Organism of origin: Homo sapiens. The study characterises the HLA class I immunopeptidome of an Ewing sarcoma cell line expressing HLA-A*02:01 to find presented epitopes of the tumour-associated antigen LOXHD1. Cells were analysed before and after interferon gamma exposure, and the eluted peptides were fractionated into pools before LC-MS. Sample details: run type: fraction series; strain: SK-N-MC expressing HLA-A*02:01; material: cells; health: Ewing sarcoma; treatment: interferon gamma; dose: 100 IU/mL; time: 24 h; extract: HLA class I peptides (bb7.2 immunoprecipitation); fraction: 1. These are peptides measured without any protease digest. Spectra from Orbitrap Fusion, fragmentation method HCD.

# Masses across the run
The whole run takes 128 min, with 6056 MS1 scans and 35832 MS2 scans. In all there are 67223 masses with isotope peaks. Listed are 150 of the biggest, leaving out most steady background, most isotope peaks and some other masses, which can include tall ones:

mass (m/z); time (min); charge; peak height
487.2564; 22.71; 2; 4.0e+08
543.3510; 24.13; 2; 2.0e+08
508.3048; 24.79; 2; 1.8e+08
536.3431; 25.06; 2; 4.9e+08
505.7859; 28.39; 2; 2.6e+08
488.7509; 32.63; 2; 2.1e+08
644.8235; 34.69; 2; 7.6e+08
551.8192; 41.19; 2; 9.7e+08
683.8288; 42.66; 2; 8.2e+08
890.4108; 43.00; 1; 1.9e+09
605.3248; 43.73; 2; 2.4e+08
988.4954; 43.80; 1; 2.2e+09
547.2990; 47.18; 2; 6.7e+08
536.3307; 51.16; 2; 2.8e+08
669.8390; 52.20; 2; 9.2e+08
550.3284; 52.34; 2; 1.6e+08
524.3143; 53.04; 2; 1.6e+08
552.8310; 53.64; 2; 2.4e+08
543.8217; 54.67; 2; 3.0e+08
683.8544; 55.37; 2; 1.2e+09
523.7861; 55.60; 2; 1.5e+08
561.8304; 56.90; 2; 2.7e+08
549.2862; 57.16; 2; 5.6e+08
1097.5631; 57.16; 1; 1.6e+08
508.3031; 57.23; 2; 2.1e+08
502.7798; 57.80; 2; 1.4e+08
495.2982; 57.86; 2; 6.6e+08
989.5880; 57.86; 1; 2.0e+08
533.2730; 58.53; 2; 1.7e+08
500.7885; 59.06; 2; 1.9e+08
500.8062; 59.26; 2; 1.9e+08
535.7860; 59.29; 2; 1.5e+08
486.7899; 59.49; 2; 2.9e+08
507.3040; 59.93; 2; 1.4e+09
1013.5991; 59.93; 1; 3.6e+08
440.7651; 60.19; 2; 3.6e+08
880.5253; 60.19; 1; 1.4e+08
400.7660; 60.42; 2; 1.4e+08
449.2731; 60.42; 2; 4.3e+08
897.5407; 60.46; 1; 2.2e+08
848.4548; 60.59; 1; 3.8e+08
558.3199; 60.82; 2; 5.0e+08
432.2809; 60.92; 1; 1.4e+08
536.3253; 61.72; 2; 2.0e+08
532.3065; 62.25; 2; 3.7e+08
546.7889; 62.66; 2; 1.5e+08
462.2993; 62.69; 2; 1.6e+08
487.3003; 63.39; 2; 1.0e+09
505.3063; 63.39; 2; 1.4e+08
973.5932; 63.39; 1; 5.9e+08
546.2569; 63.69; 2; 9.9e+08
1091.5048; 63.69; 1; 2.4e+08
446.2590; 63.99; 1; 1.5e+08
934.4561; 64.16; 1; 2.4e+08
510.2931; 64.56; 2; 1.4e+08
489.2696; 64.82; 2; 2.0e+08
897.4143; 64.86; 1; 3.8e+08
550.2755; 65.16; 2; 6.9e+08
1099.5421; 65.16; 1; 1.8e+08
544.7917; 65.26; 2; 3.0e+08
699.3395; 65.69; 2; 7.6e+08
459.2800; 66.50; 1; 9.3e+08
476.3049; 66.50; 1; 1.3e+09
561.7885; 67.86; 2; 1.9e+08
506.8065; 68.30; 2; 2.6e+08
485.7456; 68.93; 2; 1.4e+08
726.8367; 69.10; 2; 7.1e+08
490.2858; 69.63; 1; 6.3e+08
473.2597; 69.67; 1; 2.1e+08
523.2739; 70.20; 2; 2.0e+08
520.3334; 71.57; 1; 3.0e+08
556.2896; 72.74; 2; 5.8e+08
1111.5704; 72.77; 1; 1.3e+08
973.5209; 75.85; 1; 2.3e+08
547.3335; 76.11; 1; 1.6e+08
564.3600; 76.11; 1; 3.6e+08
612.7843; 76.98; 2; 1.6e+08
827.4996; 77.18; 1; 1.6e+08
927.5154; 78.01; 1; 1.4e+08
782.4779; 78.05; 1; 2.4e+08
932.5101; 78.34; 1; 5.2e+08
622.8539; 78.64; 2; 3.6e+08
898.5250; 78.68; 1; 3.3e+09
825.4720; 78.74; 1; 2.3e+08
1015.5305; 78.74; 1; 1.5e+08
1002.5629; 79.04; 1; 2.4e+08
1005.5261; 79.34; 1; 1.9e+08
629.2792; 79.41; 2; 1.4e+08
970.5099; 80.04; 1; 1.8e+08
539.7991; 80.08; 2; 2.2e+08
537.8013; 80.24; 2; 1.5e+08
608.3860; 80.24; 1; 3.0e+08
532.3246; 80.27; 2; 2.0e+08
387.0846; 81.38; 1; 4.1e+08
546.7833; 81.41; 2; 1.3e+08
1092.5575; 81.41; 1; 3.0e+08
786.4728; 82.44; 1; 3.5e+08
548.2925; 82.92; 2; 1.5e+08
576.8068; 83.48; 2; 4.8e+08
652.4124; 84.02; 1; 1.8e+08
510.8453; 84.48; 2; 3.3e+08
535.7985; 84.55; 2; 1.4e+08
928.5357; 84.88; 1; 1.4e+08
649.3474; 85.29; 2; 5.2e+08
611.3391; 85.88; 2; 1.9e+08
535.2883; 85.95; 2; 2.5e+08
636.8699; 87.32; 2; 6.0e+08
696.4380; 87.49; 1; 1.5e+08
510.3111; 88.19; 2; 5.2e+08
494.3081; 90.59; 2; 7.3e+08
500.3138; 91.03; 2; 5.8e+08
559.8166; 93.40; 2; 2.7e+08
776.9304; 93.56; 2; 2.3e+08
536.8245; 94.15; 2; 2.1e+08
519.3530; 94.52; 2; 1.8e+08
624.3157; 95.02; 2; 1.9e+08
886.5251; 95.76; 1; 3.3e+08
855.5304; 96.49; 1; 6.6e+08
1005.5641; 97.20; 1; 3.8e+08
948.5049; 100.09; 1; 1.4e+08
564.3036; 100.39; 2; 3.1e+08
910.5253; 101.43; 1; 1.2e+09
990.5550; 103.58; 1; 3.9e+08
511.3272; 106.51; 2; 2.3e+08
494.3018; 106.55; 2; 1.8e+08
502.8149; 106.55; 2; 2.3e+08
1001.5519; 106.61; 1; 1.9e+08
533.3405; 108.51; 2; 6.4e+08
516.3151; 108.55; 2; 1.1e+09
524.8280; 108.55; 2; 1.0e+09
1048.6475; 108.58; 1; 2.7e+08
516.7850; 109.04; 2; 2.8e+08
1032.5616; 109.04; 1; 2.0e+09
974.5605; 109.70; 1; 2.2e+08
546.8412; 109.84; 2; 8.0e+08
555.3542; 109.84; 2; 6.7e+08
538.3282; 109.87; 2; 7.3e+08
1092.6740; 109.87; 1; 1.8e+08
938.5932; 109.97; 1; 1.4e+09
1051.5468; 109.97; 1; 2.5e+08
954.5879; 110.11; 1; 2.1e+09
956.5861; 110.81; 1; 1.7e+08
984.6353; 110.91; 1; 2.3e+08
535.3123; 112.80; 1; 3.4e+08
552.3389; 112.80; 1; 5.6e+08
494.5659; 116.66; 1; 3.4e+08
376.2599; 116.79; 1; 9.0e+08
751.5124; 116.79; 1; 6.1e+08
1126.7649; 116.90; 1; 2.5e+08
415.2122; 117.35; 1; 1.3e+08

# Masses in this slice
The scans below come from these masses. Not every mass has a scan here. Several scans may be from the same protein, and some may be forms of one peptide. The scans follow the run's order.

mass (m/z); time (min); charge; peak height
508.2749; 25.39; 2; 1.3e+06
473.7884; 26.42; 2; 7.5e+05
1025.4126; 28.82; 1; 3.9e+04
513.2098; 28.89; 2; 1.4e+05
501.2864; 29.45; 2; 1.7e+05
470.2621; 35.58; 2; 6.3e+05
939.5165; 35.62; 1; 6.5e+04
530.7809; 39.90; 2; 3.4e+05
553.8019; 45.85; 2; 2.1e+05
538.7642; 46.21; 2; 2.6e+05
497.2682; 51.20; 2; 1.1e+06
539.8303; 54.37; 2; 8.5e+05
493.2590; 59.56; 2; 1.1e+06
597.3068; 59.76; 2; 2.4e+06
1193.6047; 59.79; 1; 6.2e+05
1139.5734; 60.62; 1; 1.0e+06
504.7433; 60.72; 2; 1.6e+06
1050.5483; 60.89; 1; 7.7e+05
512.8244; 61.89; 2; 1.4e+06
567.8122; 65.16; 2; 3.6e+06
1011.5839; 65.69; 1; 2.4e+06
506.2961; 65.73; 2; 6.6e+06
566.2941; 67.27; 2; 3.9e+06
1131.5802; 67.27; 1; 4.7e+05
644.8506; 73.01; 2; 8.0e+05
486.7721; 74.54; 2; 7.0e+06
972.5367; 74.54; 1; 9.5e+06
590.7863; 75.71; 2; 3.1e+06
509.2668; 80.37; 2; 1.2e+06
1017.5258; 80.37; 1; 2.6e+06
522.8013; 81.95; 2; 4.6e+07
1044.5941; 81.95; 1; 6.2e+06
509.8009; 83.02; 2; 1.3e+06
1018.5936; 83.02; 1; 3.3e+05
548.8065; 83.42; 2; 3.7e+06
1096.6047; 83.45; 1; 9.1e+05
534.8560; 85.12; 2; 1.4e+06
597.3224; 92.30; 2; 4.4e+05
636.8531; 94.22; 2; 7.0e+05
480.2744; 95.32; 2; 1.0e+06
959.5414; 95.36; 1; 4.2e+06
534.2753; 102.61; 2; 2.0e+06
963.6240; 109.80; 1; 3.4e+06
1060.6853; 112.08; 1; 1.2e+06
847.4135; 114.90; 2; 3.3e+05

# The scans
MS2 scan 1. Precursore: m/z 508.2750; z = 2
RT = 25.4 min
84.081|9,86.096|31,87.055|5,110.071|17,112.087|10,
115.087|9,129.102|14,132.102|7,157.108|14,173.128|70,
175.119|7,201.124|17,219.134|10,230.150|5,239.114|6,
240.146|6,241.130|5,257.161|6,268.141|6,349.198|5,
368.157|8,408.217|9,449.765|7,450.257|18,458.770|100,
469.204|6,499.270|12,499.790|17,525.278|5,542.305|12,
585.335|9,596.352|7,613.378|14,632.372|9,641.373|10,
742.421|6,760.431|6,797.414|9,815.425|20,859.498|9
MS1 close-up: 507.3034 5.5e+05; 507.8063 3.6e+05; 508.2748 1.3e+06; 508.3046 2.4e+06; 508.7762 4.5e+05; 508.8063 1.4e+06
Likeliest peptide: SLTEHTKSI
Posterior probability: 99%
Other possibilities: n/a
Source protein: WD repeat-containing protein 76 (WDR76, Q9H967)
Peak labels:
84.08 imm(K-NH3)
86.10 imm(L/I)
110.07 imm(H)
132.10 y1
173.13 a2
201.12 b2
219.13 y2
368.16 int TEH
408.22 y7^2
469.20 int TEHT
499.27 parent-H2O^2
585.34 y5
797.41 b7
815.43 y7
Apparently also in the isolation window: RQVTGVTRV (2+), giving b5 542.31, y6 632.37, b6 641.37, b7 742.42, y8 859.50

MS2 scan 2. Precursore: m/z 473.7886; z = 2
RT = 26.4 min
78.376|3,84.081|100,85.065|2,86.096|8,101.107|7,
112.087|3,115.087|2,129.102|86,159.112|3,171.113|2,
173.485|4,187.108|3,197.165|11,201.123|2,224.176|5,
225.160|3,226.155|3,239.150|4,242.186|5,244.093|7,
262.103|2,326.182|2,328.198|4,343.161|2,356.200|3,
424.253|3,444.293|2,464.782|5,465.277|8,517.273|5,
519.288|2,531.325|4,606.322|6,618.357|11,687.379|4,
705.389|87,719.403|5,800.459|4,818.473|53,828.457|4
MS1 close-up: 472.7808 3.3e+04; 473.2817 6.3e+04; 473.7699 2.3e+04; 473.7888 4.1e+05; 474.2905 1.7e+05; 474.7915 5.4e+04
Likeliest peptide: KLSSSVRAV
Posterior probability: 99%
Other possibilities: n/a
Source protein: YTH domain-containing protein 1 (YTHDC1, Q96MU7)
Peak labels:
84.08 imm(K-NH3)
86.10 imm(L/I)
101.11 a1
112.09 imm(R-NH3)
159.11 int SV-CO
171.11 y2-H2O
187.11 int SV
201.12 int LS
224.18 b2-H2O
225.16 b2-NH3
242.19 b2
244.09 int SSS-H2O
262.10 int SSS
328.20 y3-NH3
444.29 y4
464.78 parent-H2O^2
465.28 parent-NH3^2
531.33 y5
618.36 y6
687.38 y7-H2O
705.39 y7
800.46 y8-H2O
818.47 y8

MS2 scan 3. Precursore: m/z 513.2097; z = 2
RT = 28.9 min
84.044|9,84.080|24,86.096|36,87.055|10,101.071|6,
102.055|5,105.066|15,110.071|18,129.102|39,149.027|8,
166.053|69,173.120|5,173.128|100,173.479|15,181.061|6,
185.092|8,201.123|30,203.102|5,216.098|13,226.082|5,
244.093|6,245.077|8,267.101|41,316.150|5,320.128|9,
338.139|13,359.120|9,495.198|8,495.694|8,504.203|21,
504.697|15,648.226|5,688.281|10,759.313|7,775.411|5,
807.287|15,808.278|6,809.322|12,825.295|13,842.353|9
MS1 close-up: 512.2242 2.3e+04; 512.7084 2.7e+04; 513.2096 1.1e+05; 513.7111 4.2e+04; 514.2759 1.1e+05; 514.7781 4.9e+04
Likeliest peptide: SLDENEATM[+15.9949]
Posterior probability: 99%
Other possibilities: n/a
Source protein: Leucine zipper putative tumor suppressor 2 (LZTS2, Q9BRK4)
Peak labels:
84.04 imm(E-H2O)
86.10 imm(L/I)
87.06 imm(N)
102.06 imm(E)
166.05 y1
173.13 a2
201.12 b2
203.10 y2-CH4SO
216.10 int EN-CO
226.08 int EN-H2O
244.09 int EN
245.08 int DE
267.10 y2
316.15 b3
320.13 y3-H2O
338.14 y3
359.12 int DEN
504.20 parent-H2O^2
504.70 parent-NH3^2
688.28 b6
759.31 b7
807.29 y7-H2O
825.30 y7
842.35 b8-H2O

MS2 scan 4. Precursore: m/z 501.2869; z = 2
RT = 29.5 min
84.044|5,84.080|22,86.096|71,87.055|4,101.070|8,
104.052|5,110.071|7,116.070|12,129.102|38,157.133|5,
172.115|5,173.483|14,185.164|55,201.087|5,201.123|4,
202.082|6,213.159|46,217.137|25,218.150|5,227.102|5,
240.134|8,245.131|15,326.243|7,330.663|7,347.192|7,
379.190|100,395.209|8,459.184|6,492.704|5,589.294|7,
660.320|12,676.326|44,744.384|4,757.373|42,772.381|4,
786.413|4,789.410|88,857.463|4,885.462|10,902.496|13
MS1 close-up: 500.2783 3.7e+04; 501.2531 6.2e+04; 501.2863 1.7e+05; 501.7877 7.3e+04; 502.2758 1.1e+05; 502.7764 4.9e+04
Likeliest peptide: VLISNQEKA
Posterior probability: 99%
Other possibilities: n/a
Source protein: Importin-7 (IPO7, O95373)
Peak labels:
84.04 imm(E-H2O)
84.08 imm(K-NH3)
86.10 imm(L/I)
87.06 imm(N)
101.07 imm(Q)
185.16 a2
201.12 y2-NH3
202.08 int SN
213.16 b2
218.15 y2
326.24 b3
347.19 y3
395.21 y7^2
459.18 int SNQE
589.29 y5
676.33 y6
772.38 y7-NH3
789.41 y7
885.46 y8-NH3
902.50 y8

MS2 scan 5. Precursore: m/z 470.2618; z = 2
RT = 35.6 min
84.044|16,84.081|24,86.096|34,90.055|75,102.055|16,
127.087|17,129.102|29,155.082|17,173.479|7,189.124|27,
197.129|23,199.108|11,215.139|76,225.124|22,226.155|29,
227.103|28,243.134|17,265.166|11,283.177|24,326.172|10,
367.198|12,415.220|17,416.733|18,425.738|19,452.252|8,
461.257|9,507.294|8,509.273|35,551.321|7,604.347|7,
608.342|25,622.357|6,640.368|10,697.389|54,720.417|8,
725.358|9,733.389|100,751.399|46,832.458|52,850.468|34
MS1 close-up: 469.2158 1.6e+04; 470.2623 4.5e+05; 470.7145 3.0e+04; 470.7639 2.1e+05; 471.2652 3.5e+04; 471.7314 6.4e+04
Likeliest peptide: ELGPKPEVA
Posterior probability: 99%
Other possibilities: n/a
Source protein: Coatomer subunit alpha (COPA, P53621)
Peak labels:
84.04 imm(E-H2O)
84.08 imm(K-NH3)
86.10 imm(L/I)
90.06 y1
102.06 a1
127.09 int GP-CO
155.08 int GP
189.12 y2
199.11 int PE-CO
215.14 a2
225.12 b2-H2O
226.16 int PK
227.10 int PE
243.13 b2
283.18 int GPK
326.17 int PEV
367.20 b7-H2O^2
415.22 y4
416.73 b8-H2O^2
425.74 b8^2
452.25 int PKPE
461.26 parent-H2O^2
507.29 b5-H2O
551.32 int PKPEV
604.35 b6-H2O
622.36 b6
640.37 y6
697.39 y7
733.39 b7-H2O
751.40 b7
832.46 b8-H2O
850.47 b8

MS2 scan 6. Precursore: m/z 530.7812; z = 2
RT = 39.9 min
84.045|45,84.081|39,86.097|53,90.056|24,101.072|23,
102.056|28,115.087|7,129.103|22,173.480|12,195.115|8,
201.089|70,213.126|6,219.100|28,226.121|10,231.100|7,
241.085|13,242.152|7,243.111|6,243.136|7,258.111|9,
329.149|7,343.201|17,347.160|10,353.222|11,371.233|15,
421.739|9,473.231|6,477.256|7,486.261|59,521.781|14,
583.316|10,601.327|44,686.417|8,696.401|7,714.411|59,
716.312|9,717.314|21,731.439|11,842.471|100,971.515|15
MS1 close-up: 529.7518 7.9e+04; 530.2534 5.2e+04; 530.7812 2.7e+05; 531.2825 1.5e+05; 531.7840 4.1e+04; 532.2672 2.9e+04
Likeliest peptide: KLETELQEA
Posterior probability: 99%
Other possibilities: n/a
Source protein: N-myc-interactor (NMI, Q13287)
Peak labels:
84.05 imm(E-H2O)
84.08 imm(K-NH3)
86.10 imm(L/I)
90.06 y1
101.07 imm(Q)
102.06 imm(E)
201.09 y2-H2O
219.10 y2
231.10 int ET
242.15 int LQ
243.14 int LE
258.11 int QE
329.15 y3-H2O
347.16 y3
353.22 b3-H2O
371.23 b3
421.74 b7^2
473.23 int LETE
477.26 b8-H2O^2
486.26 b8^2
521.78 parent-H2O^2
583.32 b5-H2O
601.33 b5
686.42 a6
696.40 b6-H2O
714.41 b6
842.47 b7
971.52 b8

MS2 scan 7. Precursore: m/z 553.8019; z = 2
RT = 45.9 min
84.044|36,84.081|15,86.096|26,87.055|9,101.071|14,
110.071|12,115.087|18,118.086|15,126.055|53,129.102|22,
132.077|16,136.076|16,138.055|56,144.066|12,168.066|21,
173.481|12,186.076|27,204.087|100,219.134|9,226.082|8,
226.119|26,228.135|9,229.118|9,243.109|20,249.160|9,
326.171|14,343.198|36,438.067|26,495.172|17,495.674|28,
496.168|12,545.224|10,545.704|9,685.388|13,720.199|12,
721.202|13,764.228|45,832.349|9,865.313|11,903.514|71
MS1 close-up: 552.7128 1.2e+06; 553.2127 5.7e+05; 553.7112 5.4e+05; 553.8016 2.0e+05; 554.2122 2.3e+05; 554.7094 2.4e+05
Likeliest peptide: unassigned

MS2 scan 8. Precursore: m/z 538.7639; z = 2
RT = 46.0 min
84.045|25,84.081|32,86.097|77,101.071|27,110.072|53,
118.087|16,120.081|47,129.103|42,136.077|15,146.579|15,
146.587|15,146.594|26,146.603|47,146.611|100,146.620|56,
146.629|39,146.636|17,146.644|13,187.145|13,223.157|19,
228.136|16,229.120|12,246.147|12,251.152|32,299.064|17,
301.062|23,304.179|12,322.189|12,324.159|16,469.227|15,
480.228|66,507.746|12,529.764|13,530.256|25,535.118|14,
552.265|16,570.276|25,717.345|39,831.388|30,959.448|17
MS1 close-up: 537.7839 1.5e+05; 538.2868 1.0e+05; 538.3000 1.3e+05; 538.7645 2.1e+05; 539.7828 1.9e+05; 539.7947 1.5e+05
Likeliest peptide: HLAM[+15.9949]TFNQV
Posterior probability: 99%
Other possibilities: n/a
Source protein: Importin-7 (IPO7, O95373)
Peak labels:
84.05 imm(Q-NH3)
86.10 imm(L/I)
101.07 imm(Q)
110.07 imm(H)
118.09 y1
120.08 imm(F)
223.16 a2
228.14 y2-H2O
229.12 y2-NH3
246.15 y2
251.15 b2
304.18 b3-H2O
322.19 b3
469.23 b4
480.23 b8^2
529.76 parent-H2O^2
530.26 parent-NH3^2
552.27 b5-H2O
570.28 b5
717.35 b6
831.39 b7
959.45 b8

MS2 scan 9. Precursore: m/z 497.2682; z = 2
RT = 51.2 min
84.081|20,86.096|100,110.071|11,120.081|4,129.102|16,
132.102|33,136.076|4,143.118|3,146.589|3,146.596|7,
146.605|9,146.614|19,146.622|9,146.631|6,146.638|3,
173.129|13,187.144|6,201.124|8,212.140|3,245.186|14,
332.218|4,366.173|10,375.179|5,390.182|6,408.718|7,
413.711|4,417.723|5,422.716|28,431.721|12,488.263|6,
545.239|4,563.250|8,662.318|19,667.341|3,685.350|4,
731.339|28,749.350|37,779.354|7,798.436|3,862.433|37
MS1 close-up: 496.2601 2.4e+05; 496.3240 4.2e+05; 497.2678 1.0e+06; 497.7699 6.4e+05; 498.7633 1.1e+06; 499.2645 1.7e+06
Likeliest peptide: KM[+15.9949]EGTVSLL
Posterior probability: 99%
Other possibilities: n/a
Source protein: Partitioning defective 3 homolog (PARD3, Q8TEW0)
Peak labels:
84.08 imm(K-NH3)
86.10 imm(L/I)
132.10 y1
173.13 int TV-CO
201.12 int TV
212.14 b2-CH4SO
245.19 y2
332.22 y3
366.17 b7-H2O^2
375.18 b7^2
422.72 b8-H2O^2
431.72 b8^2
488.26 parent-H2O^2
545.24 b5-H2O
563.25 b5
662.32 b6
685.35 b7-CH4SO
731.34 b7-H2O
749.35 b7
798.44 b8-CH4SO
862.43 b8

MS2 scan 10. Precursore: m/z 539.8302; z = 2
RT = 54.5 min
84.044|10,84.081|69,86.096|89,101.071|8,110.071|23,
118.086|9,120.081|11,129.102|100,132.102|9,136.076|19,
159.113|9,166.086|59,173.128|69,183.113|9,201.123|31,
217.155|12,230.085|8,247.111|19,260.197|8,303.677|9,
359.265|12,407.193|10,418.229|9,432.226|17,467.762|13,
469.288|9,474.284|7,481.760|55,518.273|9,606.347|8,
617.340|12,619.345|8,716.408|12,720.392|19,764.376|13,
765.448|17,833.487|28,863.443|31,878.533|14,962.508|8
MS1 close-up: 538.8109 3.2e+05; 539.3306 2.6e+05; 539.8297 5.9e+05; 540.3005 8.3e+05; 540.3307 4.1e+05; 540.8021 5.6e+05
Likeliest peptide: SIIGTFTVKL
Posterior probability: 50%
Other possibilities: SLIYKDVKL, 40%
Peak labels for the first candidate:
84.08 imm(K-NH3)
86.10 imm(L/I)
120.08 imm(F)
132.10 y1
173.13 a2
183.11 b2-H2O
201.12 b2
260.20 y2
359.27 y3
407.19 int GTFT
474.28 b9^2
619.35 b6
720.39 b7
765.45 y7
878.53 y8
Apparently also in the isolation window: VM[+15.9949]FGGKQVVV (2+), giving y1 118.09, y2 217.16, b2 247.11, b7 764.38, y8 833.49, b8 863.44, b9 962.51

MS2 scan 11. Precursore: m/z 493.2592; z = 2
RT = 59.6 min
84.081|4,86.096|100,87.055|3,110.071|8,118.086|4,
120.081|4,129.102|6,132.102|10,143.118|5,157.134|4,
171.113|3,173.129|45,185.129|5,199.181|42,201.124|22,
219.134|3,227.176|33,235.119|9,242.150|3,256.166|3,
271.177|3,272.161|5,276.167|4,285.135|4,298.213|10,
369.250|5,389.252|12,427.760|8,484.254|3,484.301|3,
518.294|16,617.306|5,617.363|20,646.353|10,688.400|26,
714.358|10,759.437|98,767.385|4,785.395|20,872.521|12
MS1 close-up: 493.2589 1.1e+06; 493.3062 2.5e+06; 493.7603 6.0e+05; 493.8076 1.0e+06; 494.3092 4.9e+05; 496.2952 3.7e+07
Likeliest peptide: SLAPHFNSL
Posterior probability: 99%
Other possibilities: n/a
Source protein: Thioredoxin domain-containing protein 15 (TXNDC15, Q96J42)
Peak labels:
86.10 imm(L/I)
87.06 imm(N)
110.07 imm(H)
120.08 imm(F)
132.10 y1
157.13 int LA-CO
173.13 a2
185.13 int LA
201.12 b2
219.13 y2
235.12 int PH
272.16 b3
285.14 int HF
484.25 parent-H2O^2
617.31 y5
714.36 y6
767.39 b7
785.40 y7
Apparently also in the isolation window: ILAAVETRL (2+), giving b2 227.18, b3 298.21, b4 369.25, y3 389.25, y4 518.29, y5 617.36, y6 688.40, y7 759.44, y8 872.52

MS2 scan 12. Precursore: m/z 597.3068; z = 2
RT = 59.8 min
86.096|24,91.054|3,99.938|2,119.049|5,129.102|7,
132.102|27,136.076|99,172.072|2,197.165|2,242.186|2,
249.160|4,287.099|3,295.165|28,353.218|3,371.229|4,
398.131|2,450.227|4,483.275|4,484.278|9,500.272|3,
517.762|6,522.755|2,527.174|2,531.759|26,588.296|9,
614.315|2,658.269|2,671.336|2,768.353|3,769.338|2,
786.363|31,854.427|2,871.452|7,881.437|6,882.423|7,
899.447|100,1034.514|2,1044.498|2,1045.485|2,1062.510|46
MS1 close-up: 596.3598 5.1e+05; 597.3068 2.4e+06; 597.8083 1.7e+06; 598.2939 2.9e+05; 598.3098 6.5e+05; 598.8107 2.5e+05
Likeliest peptide: KLEENGDLYL
Posterior probability: 99%
Other possibilities: n/a
Source protein: WD repeat-containing protein 41 (WDR41, Q9HAD4)
Peak labels:
86.10 imm(L/I)
132.10 y1
136.08 imm(Y)
172.07 int NG
242.19 b2
287.10 int NGD
295.17 y2
353.22 b3-H2O
371.23 b3
450.23 b8^2
500.27 b4
522.76 b9-H2O^2
531.76 b9^2
588.30 parent-H2O^2
614.32 b5
671.34 b6
768.35 b7-H2O
769.34 b7-NH3
786.36 b7
871.45 a8
881.44 b8-H2O
882.42 b8-NH3
899.45 b8
1034.51 a9
1044.50 b9-H2O
1045.49 b9-NH3
1062.51 b9

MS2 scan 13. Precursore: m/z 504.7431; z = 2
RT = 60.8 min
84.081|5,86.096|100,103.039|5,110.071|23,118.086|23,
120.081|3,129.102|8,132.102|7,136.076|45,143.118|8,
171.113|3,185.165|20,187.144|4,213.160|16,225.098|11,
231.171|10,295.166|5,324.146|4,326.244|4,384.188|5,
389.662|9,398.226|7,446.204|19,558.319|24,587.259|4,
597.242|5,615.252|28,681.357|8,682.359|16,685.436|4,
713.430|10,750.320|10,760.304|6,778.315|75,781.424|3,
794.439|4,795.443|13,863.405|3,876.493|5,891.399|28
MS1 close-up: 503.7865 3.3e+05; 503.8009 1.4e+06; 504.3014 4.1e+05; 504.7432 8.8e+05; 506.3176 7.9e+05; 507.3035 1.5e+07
Likeliest peptide: HSFGGEYLV
Posterior probability: 99%
Other possibilities: n/a
Source protein: WD repeat-containing protein 76 (WDR76, Q9H967)
Peak labels:
86.10 imm(L/I)
110.07 imm(H)
118.09 y1
120.08 imm(F)
136.08 imm(Y)
213.16 y2-H2O
225.10 b2
231.17 y2
389.66 b7^2
446.20 b8^2
587.26 a6
597.24 b6-H2O
615.25 b6
750.32 a7
760.30 b7-H2O
778.32 b7
863.41 a8
891.40 b8

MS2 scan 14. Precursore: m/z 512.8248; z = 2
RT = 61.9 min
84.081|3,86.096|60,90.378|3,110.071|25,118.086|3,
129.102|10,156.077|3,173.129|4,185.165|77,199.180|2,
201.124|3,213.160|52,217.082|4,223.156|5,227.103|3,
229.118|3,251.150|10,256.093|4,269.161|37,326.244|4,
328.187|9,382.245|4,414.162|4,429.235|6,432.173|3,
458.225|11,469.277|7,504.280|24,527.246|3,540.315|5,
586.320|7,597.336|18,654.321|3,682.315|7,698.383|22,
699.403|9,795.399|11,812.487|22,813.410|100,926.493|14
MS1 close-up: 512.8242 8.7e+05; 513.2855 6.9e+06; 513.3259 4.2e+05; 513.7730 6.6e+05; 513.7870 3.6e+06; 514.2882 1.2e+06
Likeliest peptide: VLLLKPENV
Posterior probability: 99%
Other possibilities: n/a
Source protein: RecQ-mediated genome instability protein 1 (RMI1, Q9H9A7)
Peak labels:
84.08 imm(K-NH3)
86.10 imm(L/I)
118.09 y1
185.17 a2
213.16 b2
227.10 int PE
326.24 b3
458.23 y4
586.32 y5
699.40 y6
812.49 y7
Apparently also in the isolation window: VLDTGASIHL (2+), giving y2 269.16, b3 328.19, y3 382.25, b4 429.24, y4 469.28, y5 540.32, y6 597.34, y7 698.38, y8 813.41, y9 926.49

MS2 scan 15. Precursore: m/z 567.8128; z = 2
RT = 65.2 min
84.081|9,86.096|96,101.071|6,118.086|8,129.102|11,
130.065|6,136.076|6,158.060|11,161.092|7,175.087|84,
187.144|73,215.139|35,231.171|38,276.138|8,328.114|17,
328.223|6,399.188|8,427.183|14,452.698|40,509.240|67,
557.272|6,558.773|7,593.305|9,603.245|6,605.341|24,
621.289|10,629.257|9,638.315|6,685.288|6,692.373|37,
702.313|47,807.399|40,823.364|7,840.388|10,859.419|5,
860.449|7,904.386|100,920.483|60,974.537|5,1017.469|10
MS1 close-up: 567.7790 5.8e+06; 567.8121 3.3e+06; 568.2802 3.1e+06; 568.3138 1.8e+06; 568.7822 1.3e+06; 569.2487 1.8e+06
Likeliest peptide: TLLDSPYARV
Posterior probability: 99%
Other possibilities: n/a
Source protein: HEAT repeat-containing protein 5B (HEATR5B, Q9P2D3)
Peak labels:
86.10 imm(L/I)
118.09 y1
136.08 imm(Y)
187.14 a2
215.14 b2
328.22 b3
605.34 y5
692.37 y6
807.40 y7
920.48 y8

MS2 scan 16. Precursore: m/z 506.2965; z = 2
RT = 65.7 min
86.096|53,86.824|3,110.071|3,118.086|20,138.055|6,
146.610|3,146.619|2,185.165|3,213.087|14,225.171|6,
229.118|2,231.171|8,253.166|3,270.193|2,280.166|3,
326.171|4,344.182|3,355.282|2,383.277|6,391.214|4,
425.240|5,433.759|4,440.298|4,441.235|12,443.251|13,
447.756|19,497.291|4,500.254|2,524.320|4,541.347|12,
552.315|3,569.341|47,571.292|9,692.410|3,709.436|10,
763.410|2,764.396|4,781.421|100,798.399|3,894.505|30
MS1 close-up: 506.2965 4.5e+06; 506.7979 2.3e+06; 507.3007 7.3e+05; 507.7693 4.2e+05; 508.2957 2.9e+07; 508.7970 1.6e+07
Likeliest peptide: RLIGEPDLV
Posterior probability: 99%
Other possibilities: n/a
Source protein: RecQ-mediated genome instability protein 1 (RMI1, Q9H9A7)
Peak labels:
86.10 imm(L/I)
118.09 y1
213.09 int PD
229.12 int DL
231.17 y2
253.17 b2-NH3
270.19 b2
326.17 int PDL
355.28 a3
383.28 b3
391.21 b7^2
425.24 y4-H2O
440.30 b4
443.25 y4
447.76 b8^2
497.29 parent-H2O^2
541.35 a5
552.32 b5-NH3
569.34 b5
763.41 b7-H2O
764.40 b7-NH3
781.42 b7
894.51 b8
Apparently also in the isolation window: AM[+15.9949]PALAPPEV (2+), giving y3 344.18, y4 441.24, b5 500.25, b6 571.29

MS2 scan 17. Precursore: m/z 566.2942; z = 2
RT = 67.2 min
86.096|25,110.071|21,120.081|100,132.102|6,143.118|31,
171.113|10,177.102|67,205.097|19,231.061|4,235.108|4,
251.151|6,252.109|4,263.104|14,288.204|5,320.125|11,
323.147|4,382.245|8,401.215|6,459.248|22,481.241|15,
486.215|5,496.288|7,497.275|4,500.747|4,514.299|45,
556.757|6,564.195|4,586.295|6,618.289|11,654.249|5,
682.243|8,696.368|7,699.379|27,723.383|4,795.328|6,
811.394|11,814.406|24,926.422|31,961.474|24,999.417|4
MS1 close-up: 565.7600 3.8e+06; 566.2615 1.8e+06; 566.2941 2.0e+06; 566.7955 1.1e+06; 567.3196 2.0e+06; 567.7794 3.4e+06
Likeliest peptide: GIFDGQPERI
Posterior probability: 99%
Other possibilities: n/a
Source protein: Breast cancer type 2 susceptibility protein (BRCA2, P51587)
Peak labels:
86.10 imm(L/I)
120.08 imm(F)
132.10 y1
143.12 a2
171.11 b2
235.11 int FD-CO
263.10 int FD
288.20 y2
481.24 y8^2
496.29 y4-H2O
497.28 y4-NH3
500.75 b9^2
514.30 y4
618.29 b6
699.38 y6
814.41 y7
961.47 y8
Apparently also in the isolation window: GFDDEANHLL (2+), giving b2 205.10, b3 320.13, y3 382.25, b5 564.20, y6 696.37, y7 811.39, y8 926.42, b9 999.42

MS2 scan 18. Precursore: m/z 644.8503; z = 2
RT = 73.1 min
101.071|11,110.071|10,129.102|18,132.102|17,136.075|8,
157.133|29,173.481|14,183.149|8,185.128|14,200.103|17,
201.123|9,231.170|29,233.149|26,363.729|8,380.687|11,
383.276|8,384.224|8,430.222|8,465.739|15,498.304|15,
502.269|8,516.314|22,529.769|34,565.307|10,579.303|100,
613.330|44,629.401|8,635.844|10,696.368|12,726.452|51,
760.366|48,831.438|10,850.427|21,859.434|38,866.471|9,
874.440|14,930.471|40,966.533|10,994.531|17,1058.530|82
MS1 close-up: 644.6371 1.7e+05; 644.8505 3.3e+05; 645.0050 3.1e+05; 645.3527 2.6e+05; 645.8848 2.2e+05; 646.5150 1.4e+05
Likeliest peptide: RLIDDM[+15.9949]VAQVL
Posterior probability: 99%
Other possibilities: n/a
Source protein: Isocitrate dehydrogenase [NADP], mitochondrial (IDH2, P48735)
Peak labels:
101.07 imm(Q)
132.10 y1
200.10 int AQ
231.17 y2
380.69 b6^2
383.28 b3
430.22 b7^2
465.74 b8^2
498.30 b4
529.77 b9^2
579.30 b10^2
613.33 b5
635.84 parent-H2O^2
696.37 b6-CH4SO
760.37 b6
831.44 a7
859.43 b7
866.47 b8-CH4SO
930.47 b8
994.53 b9-CH4SO
1058.53 b9

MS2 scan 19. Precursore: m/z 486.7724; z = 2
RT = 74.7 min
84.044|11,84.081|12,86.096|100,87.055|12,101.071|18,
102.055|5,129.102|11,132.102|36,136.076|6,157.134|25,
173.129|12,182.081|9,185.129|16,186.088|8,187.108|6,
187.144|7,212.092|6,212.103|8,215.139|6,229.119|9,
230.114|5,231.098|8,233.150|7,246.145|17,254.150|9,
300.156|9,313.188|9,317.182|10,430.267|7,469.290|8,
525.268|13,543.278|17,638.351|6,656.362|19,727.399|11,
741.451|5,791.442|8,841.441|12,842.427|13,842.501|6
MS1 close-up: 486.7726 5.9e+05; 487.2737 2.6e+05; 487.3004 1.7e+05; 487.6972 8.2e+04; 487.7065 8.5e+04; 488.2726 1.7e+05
Likeliest peptide: ALQTEIANL
Posterior probability: 99%
Other possibilities: n/a
Source protein: Protein c-Fos (FOS, P01100)
Peak labels:
84.04 imm(E-H2O)
86.10 imm(L/I)
87.06 imm(N)
101.07 imm(Q)
102.06 imm(E)
132.10 y1
157.13 a2
185.13 b2
186.09 int AN
212.10 int QT-H2O
229.12 y2-NH3
230.11 int QT
231.10 int TE
246.15 y2
300.16 y3-NH3
313.19 b3
317.18 y3
430.27 y4
525.27 b5-H2O
543.28 b5
638.35 b6-H2O
656.36 b6
727.40 b7
841.44 b8

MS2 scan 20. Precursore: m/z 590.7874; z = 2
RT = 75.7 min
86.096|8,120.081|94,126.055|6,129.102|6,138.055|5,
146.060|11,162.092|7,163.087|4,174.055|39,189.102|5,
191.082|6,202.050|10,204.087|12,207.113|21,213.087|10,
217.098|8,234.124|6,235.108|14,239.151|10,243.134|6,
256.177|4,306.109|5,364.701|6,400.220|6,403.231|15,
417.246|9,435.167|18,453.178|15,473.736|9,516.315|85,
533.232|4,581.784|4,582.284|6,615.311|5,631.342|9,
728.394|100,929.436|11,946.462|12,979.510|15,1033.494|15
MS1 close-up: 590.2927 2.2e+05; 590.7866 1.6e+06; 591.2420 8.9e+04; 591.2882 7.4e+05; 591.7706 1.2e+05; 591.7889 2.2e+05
Likeliest peptide: no confident match

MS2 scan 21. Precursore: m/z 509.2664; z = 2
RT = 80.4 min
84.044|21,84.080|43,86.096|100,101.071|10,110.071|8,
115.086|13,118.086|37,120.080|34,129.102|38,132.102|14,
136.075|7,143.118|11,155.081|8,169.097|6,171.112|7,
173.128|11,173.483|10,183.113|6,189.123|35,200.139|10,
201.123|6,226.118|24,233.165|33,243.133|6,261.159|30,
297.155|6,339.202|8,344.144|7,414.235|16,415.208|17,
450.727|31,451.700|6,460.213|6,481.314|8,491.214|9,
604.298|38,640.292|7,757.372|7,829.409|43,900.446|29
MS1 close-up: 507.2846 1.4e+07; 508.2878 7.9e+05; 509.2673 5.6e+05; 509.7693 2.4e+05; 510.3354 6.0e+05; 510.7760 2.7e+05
Likeliest peptide: IFLDDPQAV
Posterior probability: 98%
Other possibilities: n/a
Source protein: 26S proteasome non-ATPase regulatory subunit 1 (PSMD1, Q99460)
Peak labels:
84.04 imm(Q-NH3)
86.10 imm(L/I)
101.07 imm(Q)
118.09 y1
120.08 imm(F)
171.11 y2-H2O
189.12 y2
226.12 int PQ
233.17 a2
261.16 b2
297.16 int PQA
344.14 int LDD
414.24 y4
491.21 int FLDD
604.30 b5
757.37 y7
829.41 b7
900.45 b8

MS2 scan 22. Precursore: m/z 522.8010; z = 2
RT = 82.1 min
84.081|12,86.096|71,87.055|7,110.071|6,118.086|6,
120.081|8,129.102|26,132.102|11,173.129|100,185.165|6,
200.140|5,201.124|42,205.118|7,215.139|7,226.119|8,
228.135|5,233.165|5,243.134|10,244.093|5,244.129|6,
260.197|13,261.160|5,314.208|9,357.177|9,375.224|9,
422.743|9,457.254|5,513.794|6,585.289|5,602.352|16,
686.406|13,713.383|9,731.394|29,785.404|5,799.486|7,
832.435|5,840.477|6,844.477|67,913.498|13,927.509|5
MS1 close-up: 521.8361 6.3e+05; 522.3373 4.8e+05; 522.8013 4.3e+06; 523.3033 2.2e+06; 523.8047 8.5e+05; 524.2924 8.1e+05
Likeliest peptide: SLLENLDKL
Posterior probability: 98%
Other possibilities: n/a
Source protein: Protein transport protein Sec24B (SEC24B, O95487)
Peak labels:
84.08 imm(K-NH3)
86.10 imm(L/I)
87.06 imm(N)
132.10 y1
173.13 a2
200.14 int NL-CO
201.12 b2
215.14 int LE-CO
228.14 int NL
243.13 int LE
244.09 int EN
244.13 int DK
260.20 y2
314.21 b3
357.18 int LEN
375.22 y3
422.74 y7^2
457.25 b8^2
513.79 parent-H2O^2
602.35 y5
713.38 y6-H2O
731.39 y6
785.40 b7
844.48 y7
913.50 b8

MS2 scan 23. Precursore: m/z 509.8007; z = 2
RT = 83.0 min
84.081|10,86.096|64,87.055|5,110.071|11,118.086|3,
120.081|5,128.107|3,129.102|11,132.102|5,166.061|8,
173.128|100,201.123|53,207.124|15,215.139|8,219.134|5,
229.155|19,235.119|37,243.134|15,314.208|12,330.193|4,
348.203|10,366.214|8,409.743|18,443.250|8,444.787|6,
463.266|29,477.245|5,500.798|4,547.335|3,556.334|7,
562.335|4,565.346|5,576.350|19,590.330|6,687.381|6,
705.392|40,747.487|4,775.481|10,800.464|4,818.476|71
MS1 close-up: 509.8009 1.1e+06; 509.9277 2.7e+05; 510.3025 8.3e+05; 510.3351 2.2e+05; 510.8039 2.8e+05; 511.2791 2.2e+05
Likeliest peptide: SLLELPHPL
Posterior probability: 99%
Other possibilities: n/a
Source protein: Transcription factor E2F2 (E2F2, Q14209)
Peak labels:
86.10 imm(L/I)
110.07 imm(H)
132.10 y1
173.13 a2
201.12 b2
207.12 int PH-CO
215.14 int LE-CO
229.16 y2
235.12 int PH
243.13 int LE
314.21 b3
348.20 y3-H2O
366.21 y3
409.74 y7^2
443.25 b4
463.27 y4
477.25 int ELPH
500.80 parent-H2O^2
556.33 b5
576.35 y5
687.38 y6-H2O
705.39 y6
800.46 y7-H2O
818.48 y7

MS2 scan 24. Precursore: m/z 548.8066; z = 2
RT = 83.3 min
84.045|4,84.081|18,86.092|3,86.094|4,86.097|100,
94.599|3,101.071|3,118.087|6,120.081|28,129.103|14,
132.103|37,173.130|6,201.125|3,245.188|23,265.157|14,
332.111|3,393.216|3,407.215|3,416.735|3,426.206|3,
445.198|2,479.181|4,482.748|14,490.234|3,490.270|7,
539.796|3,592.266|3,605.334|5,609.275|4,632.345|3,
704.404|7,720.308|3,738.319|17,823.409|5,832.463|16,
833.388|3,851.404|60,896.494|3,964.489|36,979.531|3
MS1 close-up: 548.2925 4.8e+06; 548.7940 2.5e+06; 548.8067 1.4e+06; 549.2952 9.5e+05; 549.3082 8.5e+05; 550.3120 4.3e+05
Likeliest peptide: SLKEFVQFV
Posterior probability: 99%
Other possibilities: n/a
Source protein: Nuclear factor 1 X-type (NFIX, Q14938)
Peak labels:
84.05 imm(E-H2O)
84.08 imm(K-NH3)
86.10 imm(L/I)
101.07 imm(Q)
118.09 y1
120.08 imm(F)
173.13 a2
201.13 b2
265.16 y2
393.22 y3
416.74 b7^2
490.27 b8^2
605.33 b5
704.40 b6
832.46 b7
896.49 y7
979.53 b8
Apparently also in the isolation window: KMFSDEILL (2+), giving y1 132.10, y2 245.19, b3 407.22, b5 609.28, b6 738.32, b7 851.40, b8 964.49

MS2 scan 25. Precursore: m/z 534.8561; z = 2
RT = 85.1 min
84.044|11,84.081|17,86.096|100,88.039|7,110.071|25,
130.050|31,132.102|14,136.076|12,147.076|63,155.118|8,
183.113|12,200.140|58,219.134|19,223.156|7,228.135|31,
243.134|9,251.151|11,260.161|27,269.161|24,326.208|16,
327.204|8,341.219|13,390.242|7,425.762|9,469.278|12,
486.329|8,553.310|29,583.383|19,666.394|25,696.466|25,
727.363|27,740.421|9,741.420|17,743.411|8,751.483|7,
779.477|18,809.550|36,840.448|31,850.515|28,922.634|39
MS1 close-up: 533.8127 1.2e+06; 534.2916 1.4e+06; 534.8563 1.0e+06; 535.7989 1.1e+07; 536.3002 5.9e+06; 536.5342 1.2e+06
Likeliest peptide: LDKLLIIIQ
Posterior probability: 60%
Other possibilities: KLLEVIILQ, 20%
Peak labels for the first candidate:
84.04 imm(Q-NH3)
84.08 imm(K-NH3)
86.10 imm(L/I)
88.04 imm(D)
130.05 y1-NH3
147.08 y1
243.13 y2-NH3
260.16 y2
486.33 y4
583.38 b5
696.47 b6
809.55 b7
922.63 b8

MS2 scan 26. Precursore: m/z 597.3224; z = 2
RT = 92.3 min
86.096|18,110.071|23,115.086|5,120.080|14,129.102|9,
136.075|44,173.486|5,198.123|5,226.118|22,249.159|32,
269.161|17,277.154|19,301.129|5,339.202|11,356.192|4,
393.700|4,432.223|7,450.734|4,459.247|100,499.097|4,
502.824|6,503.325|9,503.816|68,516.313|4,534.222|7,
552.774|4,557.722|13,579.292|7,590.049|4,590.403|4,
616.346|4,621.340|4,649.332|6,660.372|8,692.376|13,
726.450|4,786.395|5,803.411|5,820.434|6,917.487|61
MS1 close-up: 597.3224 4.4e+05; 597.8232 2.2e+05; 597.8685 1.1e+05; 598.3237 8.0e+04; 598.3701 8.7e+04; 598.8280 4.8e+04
Likeliest peptide: YLPQLFYHL
Posterior probability: 99%
Other possibilities: n/a
Source protein: TBC1 domain family member 19 (TBC1D19, Q8N5T2)
Peak labels:
86.10 imm(L/I)
110.07 imm(H)
120.08 imm(F)
136.08 imm(Y)
198.12 int PQ-CO
226.12 int PQ
249.16 a2
269.16 y2
277.15 b2
301.13 int YH
339.20 int LPQ
356.19 b3-H2O
432.22 y3
450.73 y7-NH3^2
459.25 y7^2
579.29 y4
649.33 int PQLFY
692.38 y5
786.40 int PQLFYH
803.41 y6-NH3
820.43 y6
917.49 y7

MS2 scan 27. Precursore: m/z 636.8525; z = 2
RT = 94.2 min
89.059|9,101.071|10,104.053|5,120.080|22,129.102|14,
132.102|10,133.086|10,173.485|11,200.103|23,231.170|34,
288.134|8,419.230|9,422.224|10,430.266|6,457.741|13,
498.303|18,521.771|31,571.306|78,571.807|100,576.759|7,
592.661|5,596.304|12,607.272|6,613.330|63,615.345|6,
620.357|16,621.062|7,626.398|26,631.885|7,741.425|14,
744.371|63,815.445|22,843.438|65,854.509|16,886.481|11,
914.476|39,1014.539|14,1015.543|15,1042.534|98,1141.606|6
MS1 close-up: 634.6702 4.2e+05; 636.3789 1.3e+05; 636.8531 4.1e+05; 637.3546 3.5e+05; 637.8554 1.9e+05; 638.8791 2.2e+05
Compared with scan 18, the neutral mass is about 16.00 Da lighter. Shared peaks include that scan's b4, b5, y1 and y2. Moved by the same mass, divided by the ion's charge: scan 18's b6 to 744.37, b7 to 843.44, b7^2 to 422.22, b8 to 914.48, b8^2 to 457.74.
Likeliest peptide: RLIDDMVAQVL
Posterior probability: 99%
Other possibilities: n/a
Source protein: Isocitrate dehydrogenase [NADP], mitochondrial (IDH2, P48735)
Peak labels:
101.07 imm(Q)
104.05 imm(M)
132.10 y1
200.10 int AQ
231.17 y2
422.22 b7^2
430.27 y4
457.74 b8^2
498.30 b4
521.77 b9^2
571.31 b10^2
571.81 b10^2 iso1
596.30 b5-NH3
613.33 b5
744.37 b6
815.45 a7
843.44 b7
886.48 a8
914.48 b8
1014.54 a9
1015.54 a9 iso1
1042.53 b9
1141.61 b10

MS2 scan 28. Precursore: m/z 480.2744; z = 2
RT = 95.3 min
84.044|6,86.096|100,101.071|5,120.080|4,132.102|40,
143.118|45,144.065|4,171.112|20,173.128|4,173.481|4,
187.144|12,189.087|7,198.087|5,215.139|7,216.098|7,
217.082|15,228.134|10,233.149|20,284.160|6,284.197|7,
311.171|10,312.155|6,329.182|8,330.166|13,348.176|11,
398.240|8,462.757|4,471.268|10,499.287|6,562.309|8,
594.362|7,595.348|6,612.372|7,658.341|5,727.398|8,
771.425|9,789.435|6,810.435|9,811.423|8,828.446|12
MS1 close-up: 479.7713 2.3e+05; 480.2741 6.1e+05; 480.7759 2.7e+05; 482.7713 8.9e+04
Likeliest peptide: GILNTIDTL
Posterior probability: 99%
Other possibilities: n/a
Source protein: Importin-7 (IPO7, O95373)
Peak labels:
86.10 imm(L/I)
132.10 y1
143.12 a2
171.11 b2
189.09 int DT-CO
198.09 int NT-H2O
215.14 y2-H2O
216.10 int NT
217.08 int DT
228.13 int LN
233.15 y2
284.20 b3
311.17 int LNT-H2O
329.18 int LNT
330.17 y3-H2O
348.18 y3
398.24 b4
471.27 parent-H2O^2
499.29 b5
562.31 y5
594.36 b6-H2O
595.35 b6-NH3
612.37 b6
658.34 y6-H2O
727.40 b7
771.43 y7-H2O
789.44 y7
810.44 b8-H2O
811.42 b8-NH3
828.45 b8

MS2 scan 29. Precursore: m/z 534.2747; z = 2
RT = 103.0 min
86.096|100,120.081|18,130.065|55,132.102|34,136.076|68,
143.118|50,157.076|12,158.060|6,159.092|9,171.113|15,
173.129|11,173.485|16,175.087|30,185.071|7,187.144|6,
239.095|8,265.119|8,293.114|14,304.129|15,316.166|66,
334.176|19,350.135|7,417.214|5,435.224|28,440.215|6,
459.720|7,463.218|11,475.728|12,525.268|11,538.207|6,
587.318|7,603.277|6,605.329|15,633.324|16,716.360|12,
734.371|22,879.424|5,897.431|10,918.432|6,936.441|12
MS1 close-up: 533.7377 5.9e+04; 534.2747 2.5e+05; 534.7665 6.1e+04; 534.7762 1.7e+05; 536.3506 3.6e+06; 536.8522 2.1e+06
Likeliest peptide: SLAYTPTCVI
Posterior probability: 40%
Other possibilities: AVYTVPSSML, 20%
Source protein: 26S proteasome non-ATPase regulatory subunit 1 (PSMD1, Q99460), if the peptide is right
Peak labels for the first candidate:
86.10 imm(L/I)
132.10 y1
136.08 imm(Y)
173.13 a2
265.12 int YT
316.17 y3-H2O
334.18 y3
417.21 b4-H2O
435.22 b4
463.22 int YTPT
525.27 parent-H2O^2
605.33 a6
633.32 b6
716.36 b7-H2O
734.37 b7
918.43 b9-H2O
936.44 b9

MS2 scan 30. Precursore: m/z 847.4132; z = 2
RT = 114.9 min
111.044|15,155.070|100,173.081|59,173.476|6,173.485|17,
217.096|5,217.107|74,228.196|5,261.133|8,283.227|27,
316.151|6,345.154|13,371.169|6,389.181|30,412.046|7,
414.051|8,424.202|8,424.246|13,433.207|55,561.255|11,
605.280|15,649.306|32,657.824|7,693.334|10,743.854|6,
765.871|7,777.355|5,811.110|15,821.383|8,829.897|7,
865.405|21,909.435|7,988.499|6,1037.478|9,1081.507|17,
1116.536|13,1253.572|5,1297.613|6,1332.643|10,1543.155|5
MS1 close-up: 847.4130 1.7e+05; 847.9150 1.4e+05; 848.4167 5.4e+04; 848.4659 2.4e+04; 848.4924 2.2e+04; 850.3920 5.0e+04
Likeliest peptide: unassigned

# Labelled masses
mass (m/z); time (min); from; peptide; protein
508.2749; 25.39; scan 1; SLTEHTKSI; WDR76
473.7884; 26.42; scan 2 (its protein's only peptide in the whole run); KLSSSVRAV; YTHDC1 (rests on one peptide)
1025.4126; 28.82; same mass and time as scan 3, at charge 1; SLDENEATM[+15.9949]; LZTS2
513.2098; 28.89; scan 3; SLDENEATM[+15.9949]; LZTS2
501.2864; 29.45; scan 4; VLISNQEKA; IPO7
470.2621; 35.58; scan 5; ELGPKPEVA; COPA
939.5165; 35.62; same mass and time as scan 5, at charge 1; ELGPKPEVA; COPA
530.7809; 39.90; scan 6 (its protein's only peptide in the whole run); KLETELQEA; NMI (rests on one peptide)
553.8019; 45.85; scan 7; unknown; -
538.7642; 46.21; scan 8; HLAM[+15.9949]TFNQV; IPO7
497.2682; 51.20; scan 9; KM[+15.9949]EGTVSLL; PARD3
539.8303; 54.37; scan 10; SIIGTFTVKL (only a guess); -
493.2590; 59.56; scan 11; SLAPHFNSL; TXNDC15
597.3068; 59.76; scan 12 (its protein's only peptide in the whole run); KLEENGDLYL; WDR41 (rests on one peptide)
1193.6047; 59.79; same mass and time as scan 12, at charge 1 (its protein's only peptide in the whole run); KLEENGDLYL; WDR41 (rests on one peptide)
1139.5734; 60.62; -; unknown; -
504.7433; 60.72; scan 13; HSFGGEYLV; WDR76
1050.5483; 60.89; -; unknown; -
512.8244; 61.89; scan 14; VLLLKPENV; RMI1
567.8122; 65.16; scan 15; TLLDSPYARV; HEATR5B
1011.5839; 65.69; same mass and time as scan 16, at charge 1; RLIGEPDLV; RMI1
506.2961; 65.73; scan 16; RLIGEPDLV; RMI1
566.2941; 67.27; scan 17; GIFDGQPERI; BRCA2
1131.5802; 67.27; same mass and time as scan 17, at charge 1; GIFDGQPERI; BRCA2
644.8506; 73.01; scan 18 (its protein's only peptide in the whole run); RLIDDM[+15.9949]VAQVL; IDH2 (rests on one peptide)
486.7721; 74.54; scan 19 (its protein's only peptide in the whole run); ALQTEIANL; FOS (rests on one peptide)
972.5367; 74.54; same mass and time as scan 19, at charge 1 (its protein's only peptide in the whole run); ALQTEIANL; FOS (rests on one peptide)
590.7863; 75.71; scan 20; unknown; -
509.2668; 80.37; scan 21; IFLDDPQAV; PSMD1
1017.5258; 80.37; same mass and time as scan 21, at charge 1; IFLDDPQAV; PSMD1
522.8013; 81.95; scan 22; SLLENLDKL; SEC24B
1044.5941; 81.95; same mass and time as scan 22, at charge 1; SLLENLDKL; SEC24B
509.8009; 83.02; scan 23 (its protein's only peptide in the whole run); SLLELPHPL; E2F2 (rests on one peptide)
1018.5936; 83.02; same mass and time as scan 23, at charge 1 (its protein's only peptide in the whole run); SLLELPHPL; E2F2 (rests on one peptide)
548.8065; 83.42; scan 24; SLKEFVQFV; NFIX
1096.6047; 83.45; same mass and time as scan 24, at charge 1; SLKEFVQFV; NFIX
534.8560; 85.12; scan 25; LDKLLIIIQ (uncertain); -
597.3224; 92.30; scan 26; YLPQLFYHL; TBC1D19
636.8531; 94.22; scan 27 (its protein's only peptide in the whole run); RLIDDMVAQVL; IDH2 (rests on one peptide)
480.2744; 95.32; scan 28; GILNTIDTL; IPO7
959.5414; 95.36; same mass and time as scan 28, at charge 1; GILNTIDTL; IPO7
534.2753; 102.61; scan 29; SLAYTPTCVI (only a guess); PSMD1, if the peptide is right
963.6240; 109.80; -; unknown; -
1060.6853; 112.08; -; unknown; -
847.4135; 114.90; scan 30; unknown; -

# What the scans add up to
- Scans 1 and 13: 2 peptides of WD repeat-containing protein 76 (WDR76, Q9H967). These scans cover residues 490-498 and 585-593 of its 626 residues.
- Scans 4, 8 and 28: 3 peptides of Importin-7 (IPO7, O95373). These scans cover residues 523-531, 583-591 and 610-618 of its 1038 residues.
- Scans 14 and 16: 2 peptides of RecQ-mediated genome instability protein 1 (RMI1, Q9H9A7). These scans cover residues 179-187 and 209-217 of its 625 residues.